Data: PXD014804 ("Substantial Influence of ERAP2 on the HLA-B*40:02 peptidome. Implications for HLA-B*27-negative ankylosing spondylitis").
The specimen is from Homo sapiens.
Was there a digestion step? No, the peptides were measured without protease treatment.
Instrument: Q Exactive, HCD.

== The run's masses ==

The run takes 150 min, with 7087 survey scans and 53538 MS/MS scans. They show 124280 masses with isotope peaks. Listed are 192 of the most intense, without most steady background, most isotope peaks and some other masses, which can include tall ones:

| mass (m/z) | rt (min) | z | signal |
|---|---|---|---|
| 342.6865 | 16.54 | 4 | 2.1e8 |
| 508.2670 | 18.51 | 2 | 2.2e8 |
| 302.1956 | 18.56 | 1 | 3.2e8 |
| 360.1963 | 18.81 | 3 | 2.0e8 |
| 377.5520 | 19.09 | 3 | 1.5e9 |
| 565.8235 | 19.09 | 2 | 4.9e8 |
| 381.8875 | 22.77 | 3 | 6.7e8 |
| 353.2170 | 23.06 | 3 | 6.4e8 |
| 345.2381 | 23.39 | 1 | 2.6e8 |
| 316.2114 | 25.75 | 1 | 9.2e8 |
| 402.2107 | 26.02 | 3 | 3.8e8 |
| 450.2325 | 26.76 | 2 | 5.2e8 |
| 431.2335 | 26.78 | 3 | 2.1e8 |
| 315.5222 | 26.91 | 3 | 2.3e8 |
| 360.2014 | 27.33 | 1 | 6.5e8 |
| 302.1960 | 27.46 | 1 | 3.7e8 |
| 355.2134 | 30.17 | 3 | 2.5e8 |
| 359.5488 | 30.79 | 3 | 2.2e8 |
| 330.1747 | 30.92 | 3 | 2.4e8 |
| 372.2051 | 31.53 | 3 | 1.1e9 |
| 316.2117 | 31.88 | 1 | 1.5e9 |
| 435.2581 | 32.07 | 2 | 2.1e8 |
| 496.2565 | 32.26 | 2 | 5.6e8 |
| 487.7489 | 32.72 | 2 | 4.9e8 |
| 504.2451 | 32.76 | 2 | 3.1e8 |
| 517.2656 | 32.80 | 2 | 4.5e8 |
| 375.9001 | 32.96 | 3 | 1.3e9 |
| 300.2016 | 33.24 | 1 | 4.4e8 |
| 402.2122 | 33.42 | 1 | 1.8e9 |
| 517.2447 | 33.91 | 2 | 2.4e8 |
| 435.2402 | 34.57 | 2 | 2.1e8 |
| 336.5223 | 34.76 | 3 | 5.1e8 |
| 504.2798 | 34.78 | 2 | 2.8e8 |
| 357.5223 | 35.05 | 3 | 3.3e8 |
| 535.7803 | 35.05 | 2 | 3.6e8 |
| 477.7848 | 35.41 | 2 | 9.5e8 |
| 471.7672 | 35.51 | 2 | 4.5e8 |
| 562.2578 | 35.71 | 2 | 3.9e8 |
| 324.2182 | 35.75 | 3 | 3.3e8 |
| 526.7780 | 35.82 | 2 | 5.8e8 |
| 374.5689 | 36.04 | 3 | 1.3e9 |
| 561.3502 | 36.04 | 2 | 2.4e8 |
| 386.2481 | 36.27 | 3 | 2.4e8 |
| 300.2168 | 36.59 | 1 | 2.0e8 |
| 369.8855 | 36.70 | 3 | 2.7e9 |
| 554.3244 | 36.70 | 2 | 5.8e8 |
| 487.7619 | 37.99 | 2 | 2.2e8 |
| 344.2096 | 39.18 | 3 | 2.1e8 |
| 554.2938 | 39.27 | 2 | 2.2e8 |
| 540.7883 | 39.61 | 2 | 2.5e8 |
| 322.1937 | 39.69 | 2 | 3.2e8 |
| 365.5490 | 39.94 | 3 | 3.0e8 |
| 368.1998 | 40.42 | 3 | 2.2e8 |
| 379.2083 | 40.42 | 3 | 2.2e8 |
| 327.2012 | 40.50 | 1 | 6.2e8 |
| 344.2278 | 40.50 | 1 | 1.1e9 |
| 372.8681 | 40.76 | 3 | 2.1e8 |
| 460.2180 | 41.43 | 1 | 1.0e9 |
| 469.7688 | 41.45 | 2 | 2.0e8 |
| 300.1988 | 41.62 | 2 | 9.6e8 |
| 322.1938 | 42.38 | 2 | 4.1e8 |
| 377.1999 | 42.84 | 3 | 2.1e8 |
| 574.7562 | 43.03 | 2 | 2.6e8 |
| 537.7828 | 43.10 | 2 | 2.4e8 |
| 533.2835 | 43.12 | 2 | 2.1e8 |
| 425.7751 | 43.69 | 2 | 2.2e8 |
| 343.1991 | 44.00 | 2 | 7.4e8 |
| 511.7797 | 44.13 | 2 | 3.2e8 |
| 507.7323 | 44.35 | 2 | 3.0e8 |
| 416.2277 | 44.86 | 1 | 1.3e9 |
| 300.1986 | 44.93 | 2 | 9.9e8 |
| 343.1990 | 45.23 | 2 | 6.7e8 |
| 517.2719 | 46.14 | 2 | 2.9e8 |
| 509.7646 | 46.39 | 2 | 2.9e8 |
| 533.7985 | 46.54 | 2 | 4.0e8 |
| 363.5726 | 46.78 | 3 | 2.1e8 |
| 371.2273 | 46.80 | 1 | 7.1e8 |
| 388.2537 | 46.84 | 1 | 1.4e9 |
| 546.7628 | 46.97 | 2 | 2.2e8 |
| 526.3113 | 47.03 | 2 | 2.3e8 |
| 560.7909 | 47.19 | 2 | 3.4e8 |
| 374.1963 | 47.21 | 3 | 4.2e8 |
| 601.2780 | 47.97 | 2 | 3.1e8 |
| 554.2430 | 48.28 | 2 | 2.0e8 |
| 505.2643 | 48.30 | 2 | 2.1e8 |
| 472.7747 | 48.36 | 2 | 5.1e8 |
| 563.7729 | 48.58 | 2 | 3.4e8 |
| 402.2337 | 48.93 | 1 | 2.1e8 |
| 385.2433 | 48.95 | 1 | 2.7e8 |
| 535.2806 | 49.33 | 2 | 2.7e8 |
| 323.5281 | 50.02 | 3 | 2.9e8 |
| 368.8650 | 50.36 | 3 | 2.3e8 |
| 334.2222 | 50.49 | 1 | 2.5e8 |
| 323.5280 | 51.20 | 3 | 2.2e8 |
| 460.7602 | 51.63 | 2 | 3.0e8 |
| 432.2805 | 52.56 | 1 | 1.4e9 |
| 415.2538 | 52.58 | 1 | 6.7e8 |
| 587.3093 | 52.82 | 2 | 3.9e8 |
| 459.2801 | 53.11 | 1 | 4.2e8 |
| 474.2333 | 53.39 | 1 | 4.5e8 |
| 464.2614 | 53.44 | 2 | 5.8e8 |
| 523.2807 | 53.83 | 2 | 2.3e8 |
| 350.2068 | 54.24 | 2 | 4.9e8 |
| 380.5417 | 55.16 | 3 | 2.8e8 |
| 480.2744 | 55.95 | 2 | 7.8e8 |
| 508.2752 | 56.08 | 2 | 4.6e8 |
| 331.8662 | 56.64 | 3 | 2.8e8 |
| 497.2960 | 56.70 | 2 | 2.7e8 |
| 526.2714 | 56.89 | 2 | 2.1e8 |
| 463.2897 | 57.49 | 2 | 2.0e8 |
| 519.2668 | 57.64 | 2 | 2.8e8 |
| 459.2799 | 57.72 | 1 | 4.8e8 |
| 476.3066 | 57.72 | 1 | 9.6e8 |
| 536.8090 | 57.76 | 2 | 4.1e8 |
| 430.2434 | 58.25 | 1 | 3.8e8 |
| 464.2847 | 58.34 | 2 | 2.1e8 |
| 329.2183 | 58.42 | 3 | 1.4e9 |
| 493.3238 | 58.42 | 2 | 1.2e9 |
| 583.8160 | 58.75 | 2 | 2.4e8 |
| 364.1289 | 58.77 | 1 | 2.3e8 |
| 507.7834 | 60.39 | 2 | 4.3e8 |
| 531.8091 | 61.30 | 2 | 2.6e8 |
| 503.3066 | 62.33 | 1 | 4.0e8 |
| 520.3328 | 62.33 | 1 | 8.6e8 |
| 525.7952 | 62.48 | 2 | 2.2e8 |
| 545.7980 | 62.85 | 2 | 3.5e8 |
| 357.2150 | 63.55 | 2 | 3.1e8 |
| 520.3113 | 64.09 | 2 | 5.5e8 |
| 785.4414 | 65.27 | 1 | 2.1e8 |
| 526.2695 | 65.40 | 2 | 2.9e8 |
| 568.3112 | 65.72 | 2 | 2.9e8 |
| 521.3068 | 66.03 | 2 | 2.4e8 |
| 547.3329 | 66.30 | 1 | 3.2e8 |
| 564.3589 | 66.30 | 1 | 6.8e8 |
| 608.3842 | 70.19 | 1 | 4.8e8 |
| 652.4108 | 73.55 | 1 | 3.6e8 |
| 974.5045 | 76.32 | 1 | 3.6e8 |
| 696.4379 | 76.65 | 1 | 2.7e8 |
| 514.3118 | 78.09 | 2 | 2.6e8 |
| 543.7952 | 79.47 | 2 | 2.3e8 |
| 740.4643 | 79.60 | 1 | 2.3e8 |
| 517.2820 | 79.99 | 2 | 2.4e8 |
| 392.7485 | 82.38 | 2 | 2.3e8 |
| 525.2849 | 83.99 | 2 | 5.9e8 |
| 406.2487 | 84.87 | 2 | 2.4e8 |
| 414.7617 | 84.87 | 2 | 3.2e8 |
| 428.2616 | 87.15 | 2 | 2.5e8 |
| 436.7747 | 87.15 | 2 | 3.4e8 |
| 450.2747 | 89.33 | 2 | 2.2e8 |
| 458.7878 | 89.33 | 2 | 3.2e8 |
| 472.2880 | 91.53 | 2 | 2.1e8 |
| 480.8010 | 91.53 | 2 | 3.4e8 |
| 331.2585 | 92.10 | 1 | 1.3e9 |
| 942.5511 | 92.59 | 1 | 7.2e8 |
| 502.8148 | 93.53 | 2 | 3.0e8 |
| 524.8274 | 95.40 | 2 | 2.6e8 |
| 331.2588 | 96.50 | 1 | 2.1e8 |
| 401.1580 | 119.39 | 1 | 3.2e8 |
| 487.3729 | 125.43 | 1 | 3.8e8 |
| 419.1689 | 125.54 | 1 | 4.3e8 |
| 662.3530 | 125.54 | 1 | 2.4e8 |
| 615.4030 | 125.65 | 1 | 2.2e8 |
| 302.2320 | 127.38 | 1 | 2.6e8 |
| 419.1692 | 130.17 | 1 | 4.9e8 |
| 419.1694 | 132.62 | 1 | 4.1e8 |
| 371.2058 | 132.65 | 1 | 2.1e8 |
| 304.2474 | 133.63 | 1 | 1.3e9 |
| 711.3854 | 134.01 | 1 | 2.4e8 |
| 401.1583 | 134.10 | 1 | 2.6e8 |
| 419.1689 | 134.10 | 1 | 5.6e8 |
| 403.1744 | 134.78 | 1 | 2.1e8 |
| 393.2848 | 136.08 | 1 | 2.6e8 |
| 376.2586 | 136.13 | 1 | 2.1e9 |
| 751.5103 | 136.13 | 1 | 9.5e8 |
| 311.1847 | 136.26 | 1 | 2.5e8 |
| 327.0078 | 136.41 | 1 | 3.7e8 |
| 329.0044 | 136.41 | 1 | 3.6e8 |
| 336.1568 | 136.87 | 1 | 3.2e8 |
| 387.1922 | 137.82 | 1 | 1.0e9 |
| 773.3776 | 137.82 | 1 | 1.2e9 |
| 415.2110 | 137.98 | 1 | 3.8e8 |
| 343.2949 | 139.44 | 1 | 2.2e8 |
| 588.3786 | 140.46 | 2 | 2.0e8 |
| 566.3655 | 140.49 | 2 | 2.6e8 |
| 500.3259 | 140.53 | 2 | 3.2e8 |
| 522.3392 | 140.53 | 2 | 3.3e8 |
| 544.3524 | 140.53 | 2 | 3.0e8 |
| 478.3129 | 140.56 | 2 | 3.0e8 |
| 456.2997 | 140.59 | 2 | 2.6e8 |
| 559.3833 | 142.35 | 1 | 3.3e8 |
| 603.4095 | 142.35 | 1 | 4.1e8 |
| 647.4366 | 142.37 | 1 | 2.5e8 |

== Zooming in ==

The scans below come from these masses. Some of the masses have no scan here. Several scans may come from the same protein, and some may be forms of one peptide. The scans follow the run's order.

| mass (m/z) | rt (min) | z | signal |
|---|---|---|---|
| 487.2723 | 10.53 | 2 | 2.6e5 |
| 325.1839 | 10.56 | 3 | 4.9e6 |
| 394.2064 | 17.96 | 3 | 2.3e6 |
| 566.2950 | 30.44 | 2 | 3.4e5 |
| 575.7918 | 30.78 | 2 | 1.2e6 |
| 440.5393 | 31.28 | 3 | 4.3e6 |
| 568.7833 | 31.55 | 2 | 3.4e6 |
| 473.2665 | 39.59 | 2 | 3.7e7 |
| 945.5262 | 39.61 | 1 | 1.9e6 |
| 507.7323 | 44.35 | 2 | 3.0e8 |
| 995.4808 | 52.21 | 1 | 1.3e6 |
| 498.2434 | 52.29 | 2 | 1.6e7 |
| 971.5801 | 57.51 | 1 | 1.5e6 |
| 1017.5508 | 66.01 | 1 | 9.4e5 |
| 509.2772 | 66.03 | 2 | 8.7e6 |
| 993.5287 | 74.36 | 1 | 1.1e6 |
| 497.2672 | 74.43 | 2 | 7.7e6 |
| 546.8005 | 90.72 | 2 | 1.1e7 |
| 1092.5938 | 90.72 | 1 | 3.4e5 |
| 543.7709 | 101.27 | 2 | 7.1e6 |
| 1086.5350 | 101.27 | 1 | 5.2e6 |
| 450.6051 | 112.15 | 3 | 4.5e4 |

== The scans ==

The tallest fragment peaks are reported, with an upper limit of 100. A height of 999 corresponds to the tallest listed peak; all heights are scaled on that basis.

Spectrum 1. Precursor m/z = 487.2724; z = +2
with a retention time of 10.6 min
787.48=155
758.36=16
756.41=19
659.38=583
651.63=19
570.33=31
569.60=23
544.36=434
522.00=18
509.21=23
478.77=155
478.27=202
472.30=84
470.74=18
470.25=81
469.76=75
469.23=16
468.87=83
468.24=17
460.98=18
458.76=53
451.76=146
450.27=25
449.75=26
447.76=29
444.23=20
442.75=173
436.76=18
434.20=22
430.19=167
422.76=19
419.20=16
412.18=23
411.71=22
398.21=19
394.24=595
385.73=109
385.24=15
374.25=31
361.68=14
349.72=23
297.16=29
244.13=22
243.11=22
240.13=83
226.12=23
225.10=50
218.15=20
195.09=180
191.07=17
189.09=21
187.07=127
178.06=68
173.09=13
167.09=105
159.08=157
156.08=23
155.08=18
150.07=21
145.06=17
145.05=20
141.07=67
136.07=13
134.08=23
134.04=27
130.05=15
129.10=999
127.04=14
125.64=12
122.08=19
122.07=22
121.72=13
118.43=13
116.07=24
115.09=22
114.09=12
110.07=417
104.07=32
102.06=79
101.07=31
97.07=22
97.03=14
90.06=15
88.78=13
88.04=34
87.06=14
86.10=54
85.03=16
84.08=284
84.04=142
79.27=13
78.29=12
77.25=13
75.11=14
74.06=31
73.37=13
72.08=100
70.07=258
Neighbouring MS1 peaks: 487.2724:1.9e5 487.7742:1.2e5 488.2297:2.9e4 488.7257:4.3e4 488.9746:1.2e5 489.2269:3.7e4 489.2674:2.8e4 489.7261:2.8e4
Top candidate: GEKDGIRKA
Posterior probability: 90%
Not ruled out: -
Source protein: Hexokinase-2 (HK2, P52789)
Annotated peaks:
m/z 84.04: E-18 immonium
m/z 84.08: K-17 immonium
m/z 86.10: L/I immonium
m/z 88.04: D immonium
m/z 90.06: y1
m/z 102.06: E immonium
m/z 159.08: a2
m/z 187.07: b2
m/z 218.15: y2
m/z 244.13: internal KD
m/z 297.16: b3-18
m/z 374.25: y3
m/z 385.24: y7-18^2+
m/z 385.73: y7-17^2+
m/z 394.24: y7^2+
m/z 412.18: b4-18
m/z 430.19: b4
m/z 442.75: b8^2+
m/z 449.75: y8-18^2+
m/z 458.76: y8^2+
m/z 478.27: precursor-18^2+
m/z 478.77: precursor-17^2+
m/z 544.36: y5
m/z 659.38: y6
m/z 756.41: b7
m/z 787.48: y7

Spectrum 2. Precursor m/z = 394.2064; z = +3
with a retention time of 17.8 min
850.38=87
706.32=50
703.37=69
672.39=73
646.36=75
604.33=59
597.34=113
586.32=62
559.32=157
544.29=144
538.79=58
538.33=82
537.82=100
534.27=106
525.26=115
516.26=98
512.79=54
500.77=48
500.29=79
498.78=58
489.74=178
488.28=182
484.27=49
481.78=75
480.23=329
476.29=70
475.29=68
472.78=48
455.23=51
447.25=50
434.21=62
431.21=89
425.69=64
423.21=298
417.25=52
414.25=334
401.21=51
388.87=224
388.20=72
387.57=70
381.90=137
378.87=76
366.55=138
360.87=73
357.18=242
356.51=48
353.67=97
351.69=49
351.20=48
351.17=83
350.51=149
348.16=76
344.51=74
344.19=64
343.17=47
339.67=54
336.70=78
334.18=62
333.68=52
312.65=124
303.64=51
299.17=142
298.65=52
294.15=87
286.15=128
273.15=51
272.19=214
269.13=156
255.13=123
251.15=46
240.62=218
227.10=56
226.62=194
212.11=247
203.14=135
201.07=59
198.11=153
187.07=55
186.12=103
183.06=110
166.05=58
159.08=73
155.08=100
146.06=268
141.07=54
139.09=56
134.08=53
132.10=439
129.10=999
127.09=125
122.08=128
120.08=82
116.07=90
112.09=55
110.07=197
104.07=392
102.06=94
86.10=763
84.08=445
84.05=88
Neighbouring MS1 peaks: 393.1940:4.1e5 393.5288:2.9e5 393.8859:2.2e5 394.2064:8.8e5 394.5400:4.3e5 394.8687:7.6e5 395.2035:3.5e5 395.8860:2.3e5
Top candidate: REHGPESGKAL
Posterior probability: 99%
Not ruled out: -
Source protein: Zinc finger and SCAN domain-containing protein 25 (ZSCAN25, Q6NSZ9)
Annotated peaks:
m/z 84.05: E-18 immonium
m/z 84.08: K-17 immonium
m/z 86.10: L/I immonium
m/z 102.06: E immonium
m/z 110.07: H immonium
m/z 112.09: R-17 immonium
m/z 132.10: y1
m/z 203.14: y2
m/z 212.11: b3^2+
m/z 240.62: b4^2+
m/z 273.15: internal SGK
m/z 286.15: b2
m/z 344.19: internal SGKA
m/z 351.20: y7^2+
m/z 353.67: b6^2+
m/z 388.20: precursor-18^3+
m/z 423.21: b3
m/z 425.69: b8^2+
m/z 475.29: y5
m/z 480.23: b4
m/z 489.74: b9^2+
m/z 516.26: b10-18^2+
m/z 525.26: b10^2+
m/z 586.32: y6-18
m/z 604.33: y6
m/z 706.32: b6
m/z 850.38: b8
Another precursor seems to contribute: GERHGSAAERL (3+), giving b2 187.07, b3 343.17, y3 417.25, y4 488.28, y5 559.32, y6 646.36, y7 703.37

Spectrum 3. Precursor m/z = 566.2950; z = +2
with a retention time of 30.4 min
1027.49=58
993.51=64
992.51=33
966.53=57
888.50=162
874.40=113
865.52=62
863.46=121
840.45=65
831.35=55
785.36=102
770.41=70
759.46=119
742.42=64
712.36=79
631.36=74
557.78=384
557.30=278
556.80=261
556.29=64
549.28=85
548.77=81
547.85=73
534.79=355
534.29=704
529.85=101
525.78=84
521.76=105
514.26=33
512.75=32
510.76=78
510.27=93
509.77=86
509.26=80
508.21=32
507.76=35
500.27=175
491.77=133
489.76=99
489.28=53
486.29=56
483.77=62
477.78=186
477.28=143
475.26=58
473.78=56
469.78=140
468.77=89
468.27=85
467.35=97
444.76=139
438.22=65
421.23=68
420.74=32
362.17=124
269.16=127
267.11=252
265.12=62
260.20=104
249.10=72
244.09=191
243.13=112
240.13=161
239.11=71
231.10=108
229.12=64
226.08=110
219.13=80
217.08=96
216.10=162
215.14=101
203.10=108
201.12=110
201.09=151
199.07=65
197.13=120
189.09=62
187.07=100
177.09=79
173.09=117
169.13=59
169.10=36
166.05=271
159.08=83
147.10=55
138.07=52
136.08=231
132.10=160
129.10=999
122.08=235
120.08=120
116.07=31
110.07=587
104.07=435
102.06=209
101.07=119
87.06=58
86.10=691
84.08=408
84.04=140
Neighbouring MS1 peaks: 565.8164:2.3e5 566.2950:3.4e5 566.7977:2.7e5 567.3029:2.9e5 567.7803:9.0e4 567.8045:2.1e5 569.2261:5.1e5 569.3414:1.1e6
Top candidate: NEEKRLPVM[Oxidation]
Posterior probability: 99%
Not ruled out: -
Source protein: Dolichyl-phosphate beta-glucosyltransferase (ALG5, Q9Y673)
Annotated peaks:
m/z 84.04: E-18 immonium
m/z 84.08: K-17 immonium
m/z 86.10: L/I immonium
m/z 87.06: a1
m/z 102.06: E immonium
m/z 166.05: y1
m/z 201.12: y2-64
m/z 216.10: a2
m/z 226.08: b2-18
m/z 244.09: b2
m/z 265.12: y2
m/z 362.17: y3
m/z 444.76: y7^2+
m/z 475.26: y4
m/z 483.77: b8^2+
m/z 500.27: y8-18^2+
m/z 509.26: y8^2+
m/z 534.29: precursor-64^2+
m/z 557.30: precursor-18^2+
m/z 557.78: precursor-17^2+
m/z 631.36: y5
m/z 742.42: y6-17
m/z 759.46: y6
m/z 770.41: b6
m/z 888.50: y7
m/z 966.53: b8

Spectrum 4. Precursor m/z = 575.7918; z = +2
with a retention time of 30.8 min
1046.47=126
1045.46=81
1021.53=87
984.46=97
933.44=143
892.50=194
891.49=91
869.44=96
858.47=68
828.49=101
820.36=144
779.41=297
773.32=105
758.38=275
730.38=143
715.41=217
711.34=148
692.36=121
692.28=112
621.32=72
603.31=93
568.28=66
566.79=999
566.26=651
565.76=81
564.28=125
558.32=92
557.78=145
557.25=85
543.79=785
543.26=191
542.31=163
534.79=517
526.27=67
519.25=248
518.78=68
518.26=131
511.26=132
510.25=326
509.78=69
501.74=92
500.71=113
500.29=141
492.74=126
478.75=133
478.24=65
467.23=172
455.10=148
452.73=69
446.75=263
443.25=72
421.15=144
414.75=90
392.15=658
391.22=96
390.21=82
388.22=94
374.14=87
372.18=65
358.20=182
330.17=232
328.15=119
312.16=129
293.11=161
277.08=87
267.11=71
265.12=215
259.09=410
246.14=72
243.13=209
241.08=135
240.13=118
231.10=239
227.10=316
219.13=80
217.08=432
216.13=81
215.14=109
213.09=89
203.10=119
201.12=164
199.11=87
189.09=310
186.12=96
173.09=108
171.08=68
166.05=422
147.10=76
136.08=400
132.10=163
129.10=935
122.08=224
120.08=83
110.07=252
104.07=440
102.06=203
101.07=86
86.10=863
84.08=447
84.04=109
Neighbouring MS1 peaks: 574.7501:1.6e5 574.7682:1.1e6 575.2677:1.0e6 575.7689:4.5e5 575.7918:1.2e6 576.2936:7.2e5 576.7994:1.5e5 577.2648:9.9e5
Top candidate: EEISKM[Oxidation]REL
Posterior probability: 98%
Not ruled out: -
Source protein: Stress-70 protein, mitochondrial (HSPA9, P38646)
Annotated peaks:
m/z 84.04: E-18 immonium
m/z 84.08: K-17 immonium
m/z 86.10: L/I immonium
m/z 102.06: a1
m/z 132.10: y1
m/z 231.10: a2
m/z 241.08: b2-18
m/z 243.13: y2-18
m/z 259.09: b2
m/z 312.16: internal EIS-18
m/z 330.17: internal EIS
m/z 372.18: b3
m/z 390.21: y6^2+
m/z 414.75: y7-64^2+
m/z 446.75: y7^2+
m/z 500.29: y4-64
m/z 510.25: b8^2+
m/z 511.26: y8^2+
m/z 543.79: precursor-64^2+
m/z 564.28: y4
m/z 566.79: precursor-18^2+
m/z 715.41: y6-64
m/z 779.41: y6
m/z 828.49: y7-64
m/z 892.50: y7
m/z 1021.53: y8

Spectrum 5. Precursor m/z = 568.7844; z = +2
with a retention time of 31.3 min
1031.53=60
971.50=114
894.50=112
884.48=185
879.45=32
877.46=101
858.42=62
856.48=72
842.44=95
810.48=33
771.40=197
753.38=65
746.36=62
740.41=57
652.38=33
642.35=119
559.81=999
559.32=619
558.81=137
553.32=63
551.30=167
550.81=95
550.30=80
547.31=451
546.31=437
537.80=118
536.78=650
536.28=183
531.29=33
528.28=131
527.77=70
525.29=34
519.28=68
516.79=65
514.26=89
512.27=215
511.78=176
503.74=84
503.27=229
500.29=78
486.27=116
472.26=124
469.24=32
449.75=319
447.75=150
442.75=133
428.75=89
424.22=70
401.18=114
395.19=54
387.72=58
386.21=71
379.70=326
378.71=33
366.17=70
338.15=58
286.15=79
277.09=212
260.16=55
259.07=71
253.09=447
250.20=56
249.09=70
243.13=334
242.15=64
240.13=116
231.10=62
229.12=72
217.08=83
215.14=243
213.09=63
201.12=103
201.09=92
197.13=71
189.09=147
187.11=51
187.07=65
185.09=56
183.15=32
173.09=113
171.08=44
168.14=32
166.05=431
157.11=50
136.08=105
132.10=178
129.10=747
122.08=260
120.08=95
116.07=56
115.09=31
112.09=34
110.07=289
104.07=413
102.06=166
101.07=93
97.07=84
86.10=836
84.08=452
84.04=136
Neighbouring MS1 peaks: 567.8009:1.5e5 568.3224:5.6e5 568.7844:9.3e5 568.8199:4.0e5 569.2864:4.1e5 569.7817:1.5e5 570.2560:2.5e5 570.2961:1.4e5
Top candidate: REDIKEISM[Oxidation]
Posterior probability: 99%
Not ruled out: -
Source protein: Exocyst complex component 6 (EXOC6, Q8TAG9)
Annotated peaks:
m/z 84.04: E-18 immonium
m/z 84.08: K-17 immonium
m/z 86.10: L/I immonium
m/z 102.06: E immonium
m/z 112.09: R-17 immonium
m/z 166.05: y1
m/z 189.09: y2-64
m/z 253.09: y2
m/z 286.15: b2
m/z 366.17: y3
m/z 386.21: b6^2+
m/z 401.18: b3
m/z 442.75: b7^2+
m/z 486.27: b8^2+
m/z 514.26: b4
m/z 536.78: precursor-64^2+
m/z 642.35: b5
m/z 753.38: b6-18
m/z 771.40: b6
m/z 884.48: b7

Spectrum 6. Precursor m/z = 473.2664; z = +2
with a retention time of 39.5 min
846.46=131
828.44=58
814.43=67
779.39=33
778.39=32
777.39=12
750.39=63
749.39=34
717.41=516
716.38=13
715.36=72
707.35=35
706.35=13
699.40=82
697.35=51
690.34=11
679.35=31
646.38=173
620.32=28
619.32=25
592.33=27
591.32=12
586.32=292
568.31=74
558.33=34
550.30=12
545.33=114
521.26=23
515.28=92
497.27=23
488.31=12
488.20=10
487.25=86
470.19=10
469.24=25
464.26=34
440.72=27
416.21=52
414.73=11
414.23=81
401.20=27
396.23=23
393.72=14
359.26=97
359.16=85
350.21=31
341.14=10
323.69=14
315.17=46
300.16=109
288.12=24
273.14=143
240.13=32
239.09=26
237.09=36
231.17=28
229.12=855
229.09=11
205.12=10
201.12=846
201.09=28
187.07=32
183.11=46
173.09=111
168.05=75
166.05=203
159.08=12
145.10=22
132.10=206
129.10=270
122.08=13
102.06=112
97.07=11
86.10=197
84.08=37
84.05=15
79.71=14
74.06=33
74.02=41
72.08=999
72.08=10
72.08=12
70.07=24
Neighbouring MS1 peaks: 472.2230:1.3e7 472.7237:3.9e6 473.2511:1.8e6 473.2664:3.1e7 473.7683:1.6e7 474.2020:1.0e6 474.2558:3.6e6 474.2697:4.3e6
Top candidate: VEATGEKVL
Posterior probability: 99%
Not ruled out: -
Source protein: Protein UXT (UXT, Q9UBK9)
Annotated peaks:
m/z 72.08: V immonium
m/z 74.06: T immonium
m/z 84.05: E-18 immonium
m/z 84.08: K-17 immonium
m/z 86.10: L/I immonium
m/z 102.06: E immonium
m/z 132.10: y1
m/z 145.10: internal AT-28
m/z 159.08: internal TG
m/z 173.09: internal AT
m/z 187.07: internal GE
m/z 201.09: internal EA
m/z 201.12: a2
m/z 229.12: b2
m/z 231.17: y2
m/z 288.12: internal TGE
m/z 300.16: b3
m/z 315.17: internal GEK
m/z 323.69: y6^2+
m/z 350.21: y7-18^2+
m/z 359.16: internal EATG
m/z 359.26: y3
m/z 401.20: b4
m/z 414.23: internal GEKV
m/z 414.73: y8-18^2+
m/z 416.21: internal TGEK
m/z 464.26: precursor-18^2+
m/z 488.31: y4
m/z 545.33: y5
m/z 646.38: y6
m/z 697.35: b7-18
m/z 699.40: y7-18
m/z 715.36: b7
m/z 717.41: y7
m/z 814.43: b8
m/z 828.44: y8-18
m/z 846.46: y8

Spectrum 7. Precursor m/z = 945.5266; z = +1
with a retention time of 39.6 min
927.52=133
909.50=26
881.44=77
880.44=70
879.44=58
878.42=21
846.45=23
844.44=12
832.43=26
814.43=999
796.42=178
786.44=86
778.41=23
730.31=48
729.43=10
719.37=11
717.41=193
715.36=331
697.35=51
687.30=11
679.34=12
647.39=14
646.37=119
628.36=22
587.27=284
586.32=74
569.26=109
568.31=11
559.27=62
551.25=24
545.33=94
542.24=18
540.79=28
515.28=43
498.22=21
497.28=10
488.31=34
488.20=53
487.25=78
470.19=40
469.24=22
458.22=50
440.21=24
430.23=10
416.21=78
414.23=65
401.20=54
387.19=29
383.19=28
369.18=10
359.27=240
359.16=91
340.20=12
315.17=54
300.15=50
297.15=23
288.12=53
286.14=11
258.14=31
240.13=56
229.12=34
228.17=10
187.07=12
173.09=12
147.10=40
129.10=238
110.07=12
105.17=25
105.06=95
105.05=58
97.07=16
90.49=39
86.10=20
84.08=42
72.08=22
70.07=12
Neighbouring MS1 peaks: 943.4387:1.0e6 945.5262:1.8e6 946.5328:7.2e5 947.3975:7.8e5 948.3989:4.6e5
Same neutral mass as scan 6, at another charge and at about the same time. Shared peaks include that scan's b7, b8, y3, y4, y5, y6, y7 and y8.
Top candidate: VEATGEKVL
Posterior probability: 99%
Not ruled out: -
Source protein: Protein UXT (UXT, Q9UBK9)
Annotated peaks:
m/z 72.08: V immonium
m/z 84.08: K-17 immonium
m/z 86.10: L/I immonium
m/z 173.09: internal AT
m/z 187.07: internal GE
m/z 228.17: internal KV
m/z 229.12: b2
m/z 240.13: internal EK-18
m/z 258.14: internal EK
m/z 288.12: internal TGE
m/z 297.15: internal GEK-18
m/z 300.15: b3
m/z 315.17: internal GEK
m/z 359.16: internal EATG
m/z 359.27: y3
m/z 383.19: b4-18
m/z 401.20: b4
m/z 414.23: internal GEKV
m/z 416.21: internal TGEK
m/z 430.23: a5
m/z 440.21: b5-18
m/z 458.22: b5
m/z 488.31: y4
m/z 545.33: y5
m/z 559.27: a6
m/z 569.26: b6-18
m/z 587.27: b6
m/z 628.36: y6-18
m/z 646.37: y6
m/z 697.35: b7-18
m/z 715.36: b7
m/z 717.41: y7
m/z 786.44: a8
m/z 796.42: b8-18
m/z 814.43: b8
m/z 846.45: y8
m/z 927.52: precursor-18

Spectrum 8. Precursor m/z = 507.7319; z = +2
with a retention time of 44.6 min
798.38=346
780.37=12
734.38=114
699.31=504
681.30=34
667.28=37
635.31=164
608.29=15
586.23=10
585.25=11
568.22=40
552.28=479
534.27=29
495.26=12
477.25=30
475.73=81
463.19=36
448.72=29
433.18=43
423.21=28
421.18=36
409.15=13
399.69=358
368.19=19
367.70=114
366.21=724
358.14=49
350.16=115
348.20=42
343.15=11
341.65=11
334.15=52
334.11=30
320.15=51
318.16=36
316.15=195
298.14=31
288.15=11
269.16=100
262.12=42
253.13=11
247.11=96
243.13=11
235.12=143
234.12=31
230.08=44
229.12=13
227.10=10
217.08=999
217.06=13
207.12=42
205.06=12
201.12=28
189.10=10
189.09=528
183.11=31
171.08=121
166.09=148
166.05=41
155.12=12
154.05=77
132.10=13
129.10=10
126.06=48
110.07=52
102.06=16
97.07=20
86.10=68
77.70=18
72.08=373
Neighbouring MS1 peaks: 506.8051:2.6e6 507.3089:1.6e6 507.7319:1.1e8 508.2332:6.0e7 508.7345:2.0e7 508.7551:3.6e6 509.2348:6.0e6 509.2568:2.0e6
Top candidate: SEVM[Oxidation]GEPHL
Posterior probability: 99%
Not ruled out: -
Source protein: Proteasome maturation protein (POMP, Q9Y244)
Annotated peaks:
m/z 72.08: V immonium
m/z 86.10: L/I immonium
m/z 102.06: E immonium
m/z 110.07: H immonium
m/z 132.10: y1
m/z 189.09: a2
m/z 201.12: internal EV-28
m/z 205.06: internal M[Oxidation]G
m/z 207.12: internal PH-28
m/z 217.08: b2
m/z 227.10: internal EP
m/z 229.12: internal EV
m/z 235.12: internal PH
m/z 247.11: internal VM[Oxidation]
m/z 269.16: y2
m/z 288.15: a3
m/z 298.14: b3-18
m/z 316.15: b3
m/z 318.16: y6-64^2+
m/z 334.11: internal M[Oxidation]GE
m/z 348.20: y3-18
m/z 350.16: y6^2+
m/z 366.21: y3
m/z 367.70: y7-64^2+
m/z 399.69: y7^2+
m/z 421.18: internal GEPH
m/z 433.18: b8-18^2+
m/z 463.19: b4
m/z 475.73: precursor-64^2+
m/z 477.25: y4-18
m/z 495.26: y4
m/z 534.27: y5-18
m/z 552.28: y5
m/z 585.25: b6-64
m/z 635.31: y6-64
m/z 681.30: y6-18
m/z 699.31: y6
m/z 734.38: y7-64
m/z 780.37: y7-18
m/z 798.38: y7

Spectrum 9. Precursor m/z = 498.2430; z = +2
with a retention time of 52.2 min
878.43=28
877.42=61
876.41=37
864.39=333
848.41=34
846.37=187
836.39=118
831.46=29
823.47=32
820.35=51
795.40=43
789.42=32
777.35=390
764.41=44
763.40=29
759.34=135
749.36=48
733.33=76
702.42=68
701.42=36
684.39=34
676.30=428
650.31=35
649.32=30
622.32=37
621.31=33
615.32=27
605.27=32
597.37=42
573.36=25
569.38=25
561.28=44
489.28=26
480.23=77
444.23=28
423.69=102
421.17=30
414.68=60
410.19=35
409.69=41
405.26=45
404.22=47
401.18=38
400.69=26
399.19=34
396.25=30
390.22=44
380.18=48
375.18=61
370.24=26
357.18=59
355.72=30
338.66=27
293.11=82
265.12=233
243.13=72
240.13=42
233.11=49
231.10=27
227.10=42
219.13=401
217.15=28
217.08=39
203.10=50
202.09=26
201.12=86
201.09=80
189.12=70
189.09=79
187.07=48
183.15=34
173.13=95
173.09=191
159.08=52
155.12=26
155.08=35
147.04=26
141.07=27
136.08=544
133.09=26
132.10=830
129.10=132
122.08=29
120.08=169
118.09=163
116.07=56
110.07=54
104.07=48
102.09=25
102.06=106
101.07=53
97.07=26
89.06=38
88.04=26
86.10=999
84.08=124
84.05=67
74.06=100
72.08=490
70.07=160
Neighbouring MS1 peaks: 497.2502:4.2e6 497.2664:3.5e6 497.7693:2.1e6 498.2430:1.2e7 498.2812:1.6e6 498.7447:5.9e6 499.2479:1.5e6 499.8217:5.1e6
Top candidate: AERFGDTSL
Posterior probability: 99%
Not ruled out: -
Source protein: Inositol polyphosphate-4-phosphatase type I A (INPP4A, Q96PE3)
Annotated peaks:
m/z 74.06: T immonium
m/z 84.05: E-18 immonium
m/z 86.10: L/I immonium
m/z 88.04: D immonium
m/z 102.06: E immonium
m/z 120.08: F immonium
m/z 132.10: y1
m/z 173.09: a2
m/z 189.09: internal TS
m/z 201.09: b2
m/z 201.12: y2-18
m/z 202.09: b2 isotope
m/z 217.08: internal DT
m/z 219.13: y2
m/z 338.66: b6^2+
m/z 357.18: b3
m/z 380.18: b7-18^2+
m/z 421.17: internal FGDT
m/z 423.69: b8-18^2+
m/z 561.28: b5
m/z 676.30: b6
m/z 749.36: a7
m/z 759.34: b7-18
m/z 777.35: b7
m/z 795.40: y7
m/z 836.39: a8
m/z 846.37: b8-18
m/z 864.39: b8

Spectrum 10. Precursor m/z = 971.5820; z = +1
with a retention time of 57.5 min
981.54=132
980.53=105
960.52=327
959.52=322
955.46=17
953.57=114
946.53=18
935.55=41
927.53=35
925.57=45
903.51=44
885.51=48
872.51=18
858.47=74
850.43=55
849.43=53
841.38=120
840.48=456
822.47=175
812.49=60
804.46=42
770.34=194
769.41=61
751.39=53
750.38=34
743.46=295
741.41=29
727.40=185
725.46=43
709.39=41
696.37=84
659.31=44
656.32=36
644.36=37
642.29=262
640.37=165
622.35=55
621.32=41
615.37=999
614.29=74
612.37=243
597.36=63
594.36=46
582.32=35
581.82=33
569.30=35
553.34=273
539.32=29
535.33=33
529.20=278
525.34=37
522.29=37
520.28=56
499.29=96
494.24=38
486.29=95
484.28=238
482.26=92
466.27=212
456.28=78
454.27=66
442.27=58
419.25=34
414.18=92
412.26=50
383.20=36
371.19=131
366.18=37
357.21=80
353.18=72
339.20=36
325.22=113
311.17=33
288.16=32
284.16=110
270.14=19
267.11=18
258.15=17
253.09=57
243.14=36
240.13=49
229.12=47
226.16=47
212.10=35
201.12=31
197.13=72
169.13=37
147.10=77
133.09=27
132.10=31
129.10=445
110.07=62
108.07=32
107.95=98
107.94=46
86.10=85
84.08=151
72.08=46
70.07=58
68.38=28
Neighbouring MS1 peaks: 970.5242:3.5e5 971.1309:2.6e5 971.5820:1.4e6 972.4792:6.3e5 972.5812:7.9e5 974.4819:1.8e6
Top candidate: VEKPVSSIL
Posterior probability: 99%
Not ruled out: -
Source protein: Ena/VASP-like protein (EVL, Q9UI08)
Annotated peaks:
m/z 70.07: P immonium
m/z 72.08: V immonium
m/z 84.08: K-17 immonium
m/z 86.10: L/I immonium
m/z 132.10: y1
m/z 201.12: a2
m/z 229.12: b2
m/z 270.14: internal SSI-18
m/z 284.16: internal PVS
m/z 288.16: internal SSI
m/z 325.22: internal KPV
m/z 357.21: b3
m/z 371.19: internal PVSS
m/z 412.26: internal KPVS
m/z 419.25: y4
m/z 454.27: b4
m/z 484.28: internal PVSSI
m/z 525.34: a5
m/z 535.33: b5-18
m/z 553.34: b5
m/z 597.36: y6-18
m/z 612.37: a6
m/z 615.37: y6
m/z 622.35: b6-18
m/z 640.37: b6
m/z 709.39: b7-18
m/z 725.46: y7-18
m/z 727.40: b7
m/z 743.46: y7
m/z 812.49: a8
m/z 822.47: b8-18
m/z 840.48: b8
m/z 872.51: y8
m/z 953.57: precursor-18

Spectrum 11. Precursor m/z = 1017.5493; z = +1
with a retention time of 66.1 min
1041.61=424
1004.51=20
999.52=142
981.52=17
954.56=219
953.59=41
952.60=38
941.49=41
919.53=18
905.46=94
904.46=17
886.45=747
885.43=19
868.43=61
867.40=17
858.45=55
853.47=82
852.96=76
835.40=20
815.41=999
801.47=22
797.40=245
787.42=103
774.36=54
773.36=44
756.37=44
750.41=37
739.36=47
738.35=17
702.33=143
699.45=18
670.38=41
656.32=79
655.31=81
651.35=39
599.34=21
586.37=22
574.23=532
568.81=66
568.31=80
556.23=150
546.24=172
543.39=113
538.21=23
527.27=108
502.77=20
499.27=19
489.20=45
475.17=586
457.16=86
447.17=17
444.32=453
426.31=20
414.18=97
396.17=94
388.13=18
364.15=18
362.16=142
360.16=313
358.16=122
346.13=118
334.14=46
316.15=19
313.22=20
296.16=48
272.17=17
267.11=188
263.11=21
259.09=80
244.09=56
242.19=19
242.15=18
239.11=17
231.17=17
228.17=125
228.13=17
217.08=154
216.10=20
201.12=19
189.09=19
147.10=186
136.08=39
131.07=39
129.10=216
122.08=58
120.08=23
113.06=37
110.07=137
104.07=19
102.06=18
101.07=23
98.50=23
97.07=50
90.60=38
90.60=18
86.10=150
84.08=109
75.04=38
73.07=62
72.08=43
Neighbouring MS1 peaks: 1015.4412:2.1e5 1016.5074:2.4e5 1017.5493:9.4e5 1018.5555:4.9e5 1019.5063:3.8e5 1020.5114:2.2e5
Top candidate: SEEEVKLAL
Posterior probability: 99%
Not ruled out: -
Source protein: Heterogeneous nuclear ribonucleoprotein H2 (HNRNPH2, P55795)
Annotated peaks:
m/z 72.08: V immonium
m/z 84.08: K-17 immonium
m/z 86.10: L/I immonium
m/z 102.06: E immonium
m/z 189.09: a2
m/z 217.08: b2
m/z 228.17: internal VK
m/z 242.19: internal KL
m/z 259.09: internal EE
m/z 313.22: internal KLA
m/z 346.13: b3
m/z 358.16: internal EEV
m/z 388.13: internal EEE
m/z 426.31: y4-18
m/z 444.32: y4
m/z 447.17: a4
m/z 457.16: b4-18
m/z 475.17: b4
m/z 543.39: y5
m/z 546.24: a5
m/z 556.23: b5-18
m/z 574.23: b5
m/z 702.33: b6
m/z 787.42: a7
m/z 797.40: b7-18
m/z 801.47: y7
m/z 815.41: b7
m/z 858.45: a8
m/z 886.45: b8

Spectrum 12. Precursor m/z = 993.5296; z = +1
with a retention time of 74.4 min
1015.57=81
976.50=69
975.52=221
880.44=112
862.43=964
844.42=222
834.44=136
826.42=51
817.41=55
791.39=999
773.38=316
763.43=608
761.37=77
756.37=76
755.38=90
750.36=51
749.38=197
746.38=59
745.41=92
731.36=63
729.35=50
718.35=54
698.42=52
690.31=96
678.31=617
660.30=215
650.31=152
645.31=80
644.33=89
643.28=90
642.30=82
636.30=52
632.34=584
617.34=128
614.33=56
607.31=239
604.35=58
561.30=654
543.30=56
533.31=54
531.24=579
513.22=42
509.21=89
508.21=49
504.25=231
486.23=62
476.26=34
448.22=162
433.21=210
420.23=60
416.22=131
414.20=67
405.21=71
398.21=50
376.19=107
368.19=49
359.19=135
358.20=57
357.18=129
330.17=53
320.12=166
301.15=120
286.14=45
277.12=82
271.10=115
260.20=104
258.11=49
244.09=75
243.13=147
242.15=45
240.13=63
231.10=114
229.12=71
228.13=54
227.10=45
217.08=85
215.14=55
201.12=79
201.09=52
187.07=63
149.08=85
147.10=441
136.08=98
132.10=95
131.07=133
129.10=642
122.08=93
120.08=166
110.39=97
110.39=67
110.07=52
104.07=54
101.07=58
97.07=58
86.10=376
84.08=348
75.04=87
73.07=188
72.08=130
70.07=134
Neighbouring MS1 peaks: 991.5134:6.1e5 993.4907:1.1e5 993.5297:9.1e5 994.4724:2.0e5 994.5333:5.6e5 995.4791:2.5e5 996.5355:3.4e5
Top candidate: TEKGDFLAL
Posterior probability: 99%
Not ruled out: -
Source protein: Hexokinase-2 (HK2, P52789)
Annotated peaks:
m/z 84.08: K-17 immonium
m/z 86.10: L/I immonium
m/z 120.08: F immonium
m/z 132.10: y1
m/z 231.10: b2
m/z 301.15: internal KGD
m/z 320.12: internal GDF
m/z 359.19: b3
m/z 376.19: internal DFL
m/z 398.21: b4-18
m/z 416.22: b4
m/z 433.21: internal GDFL
m/z 448.22: internal KGDF
m/z 531.24: b5
m/z 650.31: a6
m/z 660.30: b6-18
m/z 678.31: b6
m/z 763.43: y7
m/z 773.38: b7-18
m/z 791.39: b7
m/z 834.44: a8
m/z 844.42: b8-18
m/z 862.43: b8
m/z 975.52: precursor-18
m/z 976.50: precursor-17

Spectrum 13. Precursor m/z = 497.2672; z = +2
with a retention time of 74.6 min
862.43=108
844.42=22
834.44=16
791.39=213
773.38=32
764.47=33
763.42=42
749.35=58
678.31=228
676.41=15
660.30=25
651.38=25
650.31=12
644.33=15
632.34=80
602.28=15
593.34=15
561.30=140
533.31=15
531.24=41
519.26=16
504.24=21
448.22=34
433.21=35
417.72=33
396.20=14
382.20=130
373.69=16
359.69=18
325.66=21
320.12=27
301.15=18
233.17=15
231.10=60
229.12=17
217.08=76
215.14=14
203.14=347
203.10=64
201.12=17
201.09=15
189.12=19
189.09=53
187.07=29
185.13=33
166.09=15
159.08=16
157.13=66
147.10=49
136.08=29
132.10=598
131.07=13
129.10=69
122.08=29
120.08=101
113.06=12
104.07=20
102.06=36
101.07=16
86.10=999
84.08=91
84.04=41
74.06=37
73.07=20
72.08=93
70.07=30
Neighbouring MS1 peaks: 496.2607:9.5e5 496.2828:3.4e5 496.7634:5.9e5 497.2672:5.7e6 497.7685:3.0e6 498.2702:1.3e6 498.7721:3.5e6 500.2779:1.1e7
The same neutral mass as scan 12, in a different charge state and at about the same time. Shared peaks include that scan's b2, b5, b6, b7, b8 and y1.
Top candidate: TEKGDFLAL
Posterior probability: 99%
Not ruled out: -
Source protein: Hexokinase-2 (HK2, P52789)
Annotated peaks:
m/z 74.06: a1
m/z 84.04: E-18 immonium
m/z 84.08: K-17 immonium
m/z 86.10: L/I immonium
m/z 102.06: E immonium
m/z 120.08: F immonium
m/z 132.10: y1
m/z 185.13: y2-18
m/z 203.10: a2
m/z 203.14: y2
m/z 231.10: b2
m/z 301.15: internal KGD
m/z 320.12: internal GDF
m/z 396.20: b7^2+
m/z 433.21: internal GDFL
m/z 448.22: internal KGDF
m/z 531.24: b5
m/z 650.31: a6
m/z 660.30: b6-18
m/z 678.31: b6
m/z 773.38: b7-18
m/z 791.39: b7
m/z 834.44: a8
m/z 844.42: b8-18
m/z 862.43: b8

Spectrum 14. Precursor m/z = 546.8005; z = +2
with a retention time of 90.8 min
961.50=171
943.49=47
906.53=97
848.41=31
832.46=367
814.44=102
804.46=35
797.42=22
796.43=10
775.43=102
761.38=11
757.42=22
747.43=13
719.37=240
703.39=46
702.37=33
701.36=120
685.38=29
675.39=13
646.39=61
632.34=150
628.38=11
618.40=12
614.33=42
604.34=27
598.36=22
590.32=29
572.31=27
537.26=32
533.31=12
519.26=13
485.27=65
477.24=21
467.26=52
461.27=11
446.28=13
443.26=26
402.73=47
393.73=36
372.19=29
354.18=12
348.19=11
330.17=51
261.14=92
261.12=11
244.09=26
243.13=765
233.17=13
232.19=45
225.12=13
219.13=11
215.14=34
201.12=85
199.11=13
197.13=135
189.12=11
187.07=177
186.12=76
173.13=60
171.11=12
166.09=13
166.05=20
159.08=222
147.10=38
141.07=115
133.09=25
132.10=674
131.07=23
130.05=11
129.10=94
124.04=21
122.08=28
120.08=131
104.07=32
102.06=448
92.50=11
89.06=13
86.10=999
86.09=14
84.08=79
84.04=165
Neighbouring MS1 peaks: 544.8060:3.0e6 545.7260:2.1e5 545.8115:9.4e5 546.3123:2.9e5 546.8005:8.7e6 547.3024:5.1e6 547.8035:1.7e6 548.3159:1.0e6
Top candidate: GEGKLFSLEL
Posterior probability: 99%
Not ruled out: -
Source protein: Replication protein A 70 kDa DNA-binding subunit (RPA1, P27694)
Annotated peaks:
m/z 84.04: E-18 immonium
m/z 84.08: K-17 immonium
m/z 86.10: L/I immonium
m/z 102.06: E immonium
m/z 120.08: F immonium
m/z 132.10: y1
m/z 159.08: a2
m/z 173.13: internal SL-28
m/z 186.12: internal GK
m/z 187.07: b2
m/z 201.12: internal SL
m/z 243.13: y2-18
m/z 244.09: b3
m/z 261.14: y2
m/z 330.17: internal SLE
m/z 348.19: internal LFS
m/z 354.18: b4-18
m/z 372.19: b4
m/z 446.28: internal GKLF
m/z 467.26: b5-18
m/z 477.24: internal FSLE
m/z 485.27: b5
m/z 590.32: y5-18
m/z 604.34: a6
m/z 614.33: b6-18
m/z 632.34: b6
m/z 701.36: b7-18
m/z 719.37: b7
m/z 804.46: a8
m/z 814.44: b8-18
m/z 832.46: b8
m/z 906.53: y8
m/z 943.49: b9-18
m/z 961.50: b9

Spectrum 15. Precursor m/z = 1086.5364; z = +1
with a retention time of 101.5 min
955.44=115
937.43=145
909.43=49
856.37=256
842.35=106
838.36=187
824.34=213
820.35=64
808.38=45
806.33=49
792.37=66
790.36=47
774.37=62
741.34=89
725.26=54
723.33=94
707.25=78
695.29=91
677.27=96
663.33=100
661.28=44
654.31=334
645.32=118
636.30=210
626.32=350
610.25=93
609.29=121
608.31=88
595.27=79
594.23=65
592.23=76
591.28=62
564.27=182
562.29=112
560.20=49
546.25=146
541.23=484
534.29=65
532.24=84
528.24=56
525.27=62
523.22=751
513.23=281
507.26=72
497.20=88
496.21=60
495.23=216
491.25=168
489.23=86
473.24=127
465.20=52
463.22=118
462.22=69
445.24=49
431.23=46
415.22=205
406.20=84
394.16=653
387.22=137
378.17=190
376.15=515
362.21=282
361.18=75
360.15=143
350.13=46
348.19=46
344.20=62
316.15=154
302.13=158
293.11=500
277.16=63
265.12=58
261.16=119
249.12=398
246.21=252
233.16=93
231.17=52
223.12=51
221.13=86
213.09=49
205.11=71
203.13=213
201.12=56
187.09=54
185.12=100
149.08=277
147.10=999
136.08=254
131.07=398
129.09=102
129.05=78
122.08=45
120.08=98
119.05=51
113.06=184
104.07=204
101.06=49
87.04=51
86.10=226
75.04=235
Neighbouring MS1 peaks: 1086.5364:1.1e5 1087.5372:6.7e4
Top candidate: YETFISDVL
Posterior probability: 99%
Not ruled out: -
Source protein: Protein UXT (UXT, Q9UBK9)
Annotated peaks:
m/z 86.10: L/I immonium
m/z 120.08: F immonium
m/z 136.08: Y immonium
m/z 231.17: y2
m/z 265.12: a2
m/z 293.11: b2
m/z 302.13: internal SDV
m/z 316.15: internal ISD
m/z 344.20: internal TFI-18
m/z 348.19: internal FIS
m/z 360.15: internal ETF-18
m/z 362.21: internal TFI
m/z 378.17: internal ETF
m/z 394.16: b3
m/z 415.22: y4-18
m/z 463.22: internal FISD
m/z 491.25: internal ETFI
m/z 513.23: a4
m/z 523.22: b4-18
m/z 541.23: b4
m/z 626.32: a5
m/z 636.30: b5-18
m/z 654.31: b5
m/z 723.33: b6-18
m/z 741.34: b6
m/z 838.36: b7-18
m/z 856.37: b7
m/z 937.43: b8-18
m/z 955.44: b8

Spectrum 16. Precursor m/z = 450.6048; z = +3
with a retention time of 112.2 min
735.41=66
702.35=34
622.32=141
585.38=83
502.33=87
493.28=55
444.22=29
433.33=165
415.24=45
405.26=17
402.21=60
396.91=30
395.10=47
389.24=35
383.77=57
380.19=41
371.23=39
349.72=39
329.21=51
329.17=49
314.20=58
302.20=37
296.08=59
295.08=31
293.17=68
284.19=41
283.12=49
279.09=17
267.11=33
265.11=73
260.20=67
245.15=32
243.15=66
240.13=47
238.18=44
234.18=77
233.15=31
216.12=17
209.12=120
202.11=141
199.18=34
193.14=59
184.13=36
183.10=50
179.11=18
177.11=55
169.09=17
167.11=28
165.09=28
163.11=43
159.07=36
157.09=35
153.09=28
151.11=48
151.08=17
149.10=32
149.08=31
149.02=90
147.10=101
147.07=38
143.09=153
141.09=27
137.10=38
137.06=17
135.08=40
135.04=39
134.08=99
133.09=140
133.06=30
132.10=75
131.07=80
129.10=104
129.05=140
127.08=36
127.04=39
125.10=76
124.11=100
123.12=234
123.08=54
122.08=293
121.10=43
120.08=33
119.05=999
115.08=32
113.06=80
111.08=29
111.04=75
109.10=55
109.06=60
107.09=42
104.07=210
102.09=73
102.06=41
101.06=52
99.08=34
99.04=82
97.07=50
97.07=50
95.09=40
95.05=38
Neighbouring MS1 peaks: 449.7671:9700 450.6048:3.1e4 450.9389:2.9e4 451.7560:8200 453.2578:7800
Top candidate: HEILELIIEKL
Posterior probability: 90%
Not ruled out: -
Source protein: Putative RRN3-like protein RRN3P2 (RRN3P2, A6NIE6) (or a close relative)
Annotated peaks:
m/z 102.06: E immonium
m/z 132.10: y1
m/z 260.20: y2
m/z 267.11: b2
m/z 371.23: y3-18
m/z 380.19: b3
m/z 389.24: y3
m/z 493.28: b4
m/z 502.33: y4
m/z 622.32: b5
m/z 735.41: b6

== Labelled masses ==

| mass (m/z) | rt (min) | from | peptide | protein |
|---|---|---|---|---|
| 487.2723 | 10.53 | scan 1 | GEKDGIRKA | HK2 |
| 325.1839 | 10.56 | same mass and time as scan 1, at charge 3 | GEKDGIRKA | HK2 |
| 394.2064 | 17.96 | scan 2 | REHGPESGKAL | ZSCAN25 |
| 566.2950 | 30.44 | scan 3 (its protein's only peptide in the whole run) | NEEKRLPVM[Oxidation] | ALG5 (rests on one peptide) |
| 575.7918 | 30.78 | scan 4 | EEISKM[Oxidation]REL | HSPA9 |
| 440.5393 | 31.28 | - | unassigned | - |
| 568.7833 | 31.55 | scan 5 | REDIKEISM[Oxidation] | EXOC6 |
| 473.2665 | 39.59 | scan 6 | VEATGEKVL | UXT |
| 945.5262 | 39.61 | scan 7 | VEATGEKVL | UXT |
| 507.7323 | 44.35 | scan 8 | SEVM[Oxidation]GEPHL | POMP |
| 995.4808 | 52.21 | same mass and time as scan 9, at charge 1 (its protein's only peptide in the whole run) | AERFGDTSL | INPP4A (rests on one peptide) |
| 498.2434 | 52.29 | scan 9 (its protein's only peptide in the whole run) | AERFGDTSL | INPP4A (rests on one peptide) |
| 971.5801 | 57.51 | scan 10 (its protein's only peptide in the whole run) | VEKPVSSIL | EVL (rests on one peptide) |
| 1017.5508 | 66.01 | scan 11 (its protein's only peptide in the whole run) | SEEEVKLAL | HNRNPH2 (rests on one peptide) |
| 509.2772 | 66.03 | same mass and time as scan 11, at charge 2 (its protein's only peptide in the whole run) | SEEEVKLAL | HNRNPH2 (rests on one peptide) |
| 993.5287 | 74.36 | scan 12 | TEKGDFLAL | HK2 |
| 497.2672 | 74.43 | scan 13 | TEKGDFLAL | HK2 |
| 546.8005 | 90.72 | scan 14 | GEGKLFSLEL | RPA1 |
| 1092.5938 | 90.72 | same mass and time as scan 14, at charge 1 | GEGKLFSLEL | RPA1 |
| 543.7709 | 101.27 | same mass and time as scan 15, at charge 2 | YETFISDVL | UXT |
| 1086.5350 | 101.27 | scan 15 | YETFISDVL | UXT |
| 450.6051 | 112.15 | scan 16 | HEILELIIEKL | RRN3P2 (or a close relative) |

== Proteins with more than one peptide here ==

- Scans 1, 12 and 13: 2 peptides of Hexokinase-2 (HK2, P52789). These scans cover residues 344-352 and 523-531 of its 917 residues.
- Scans 6, 7 and 15: 2 peptides of Protein UXT (UXT, Q9UBK9). These scans cover residues 10-18 and 20-28 of its 157 residues.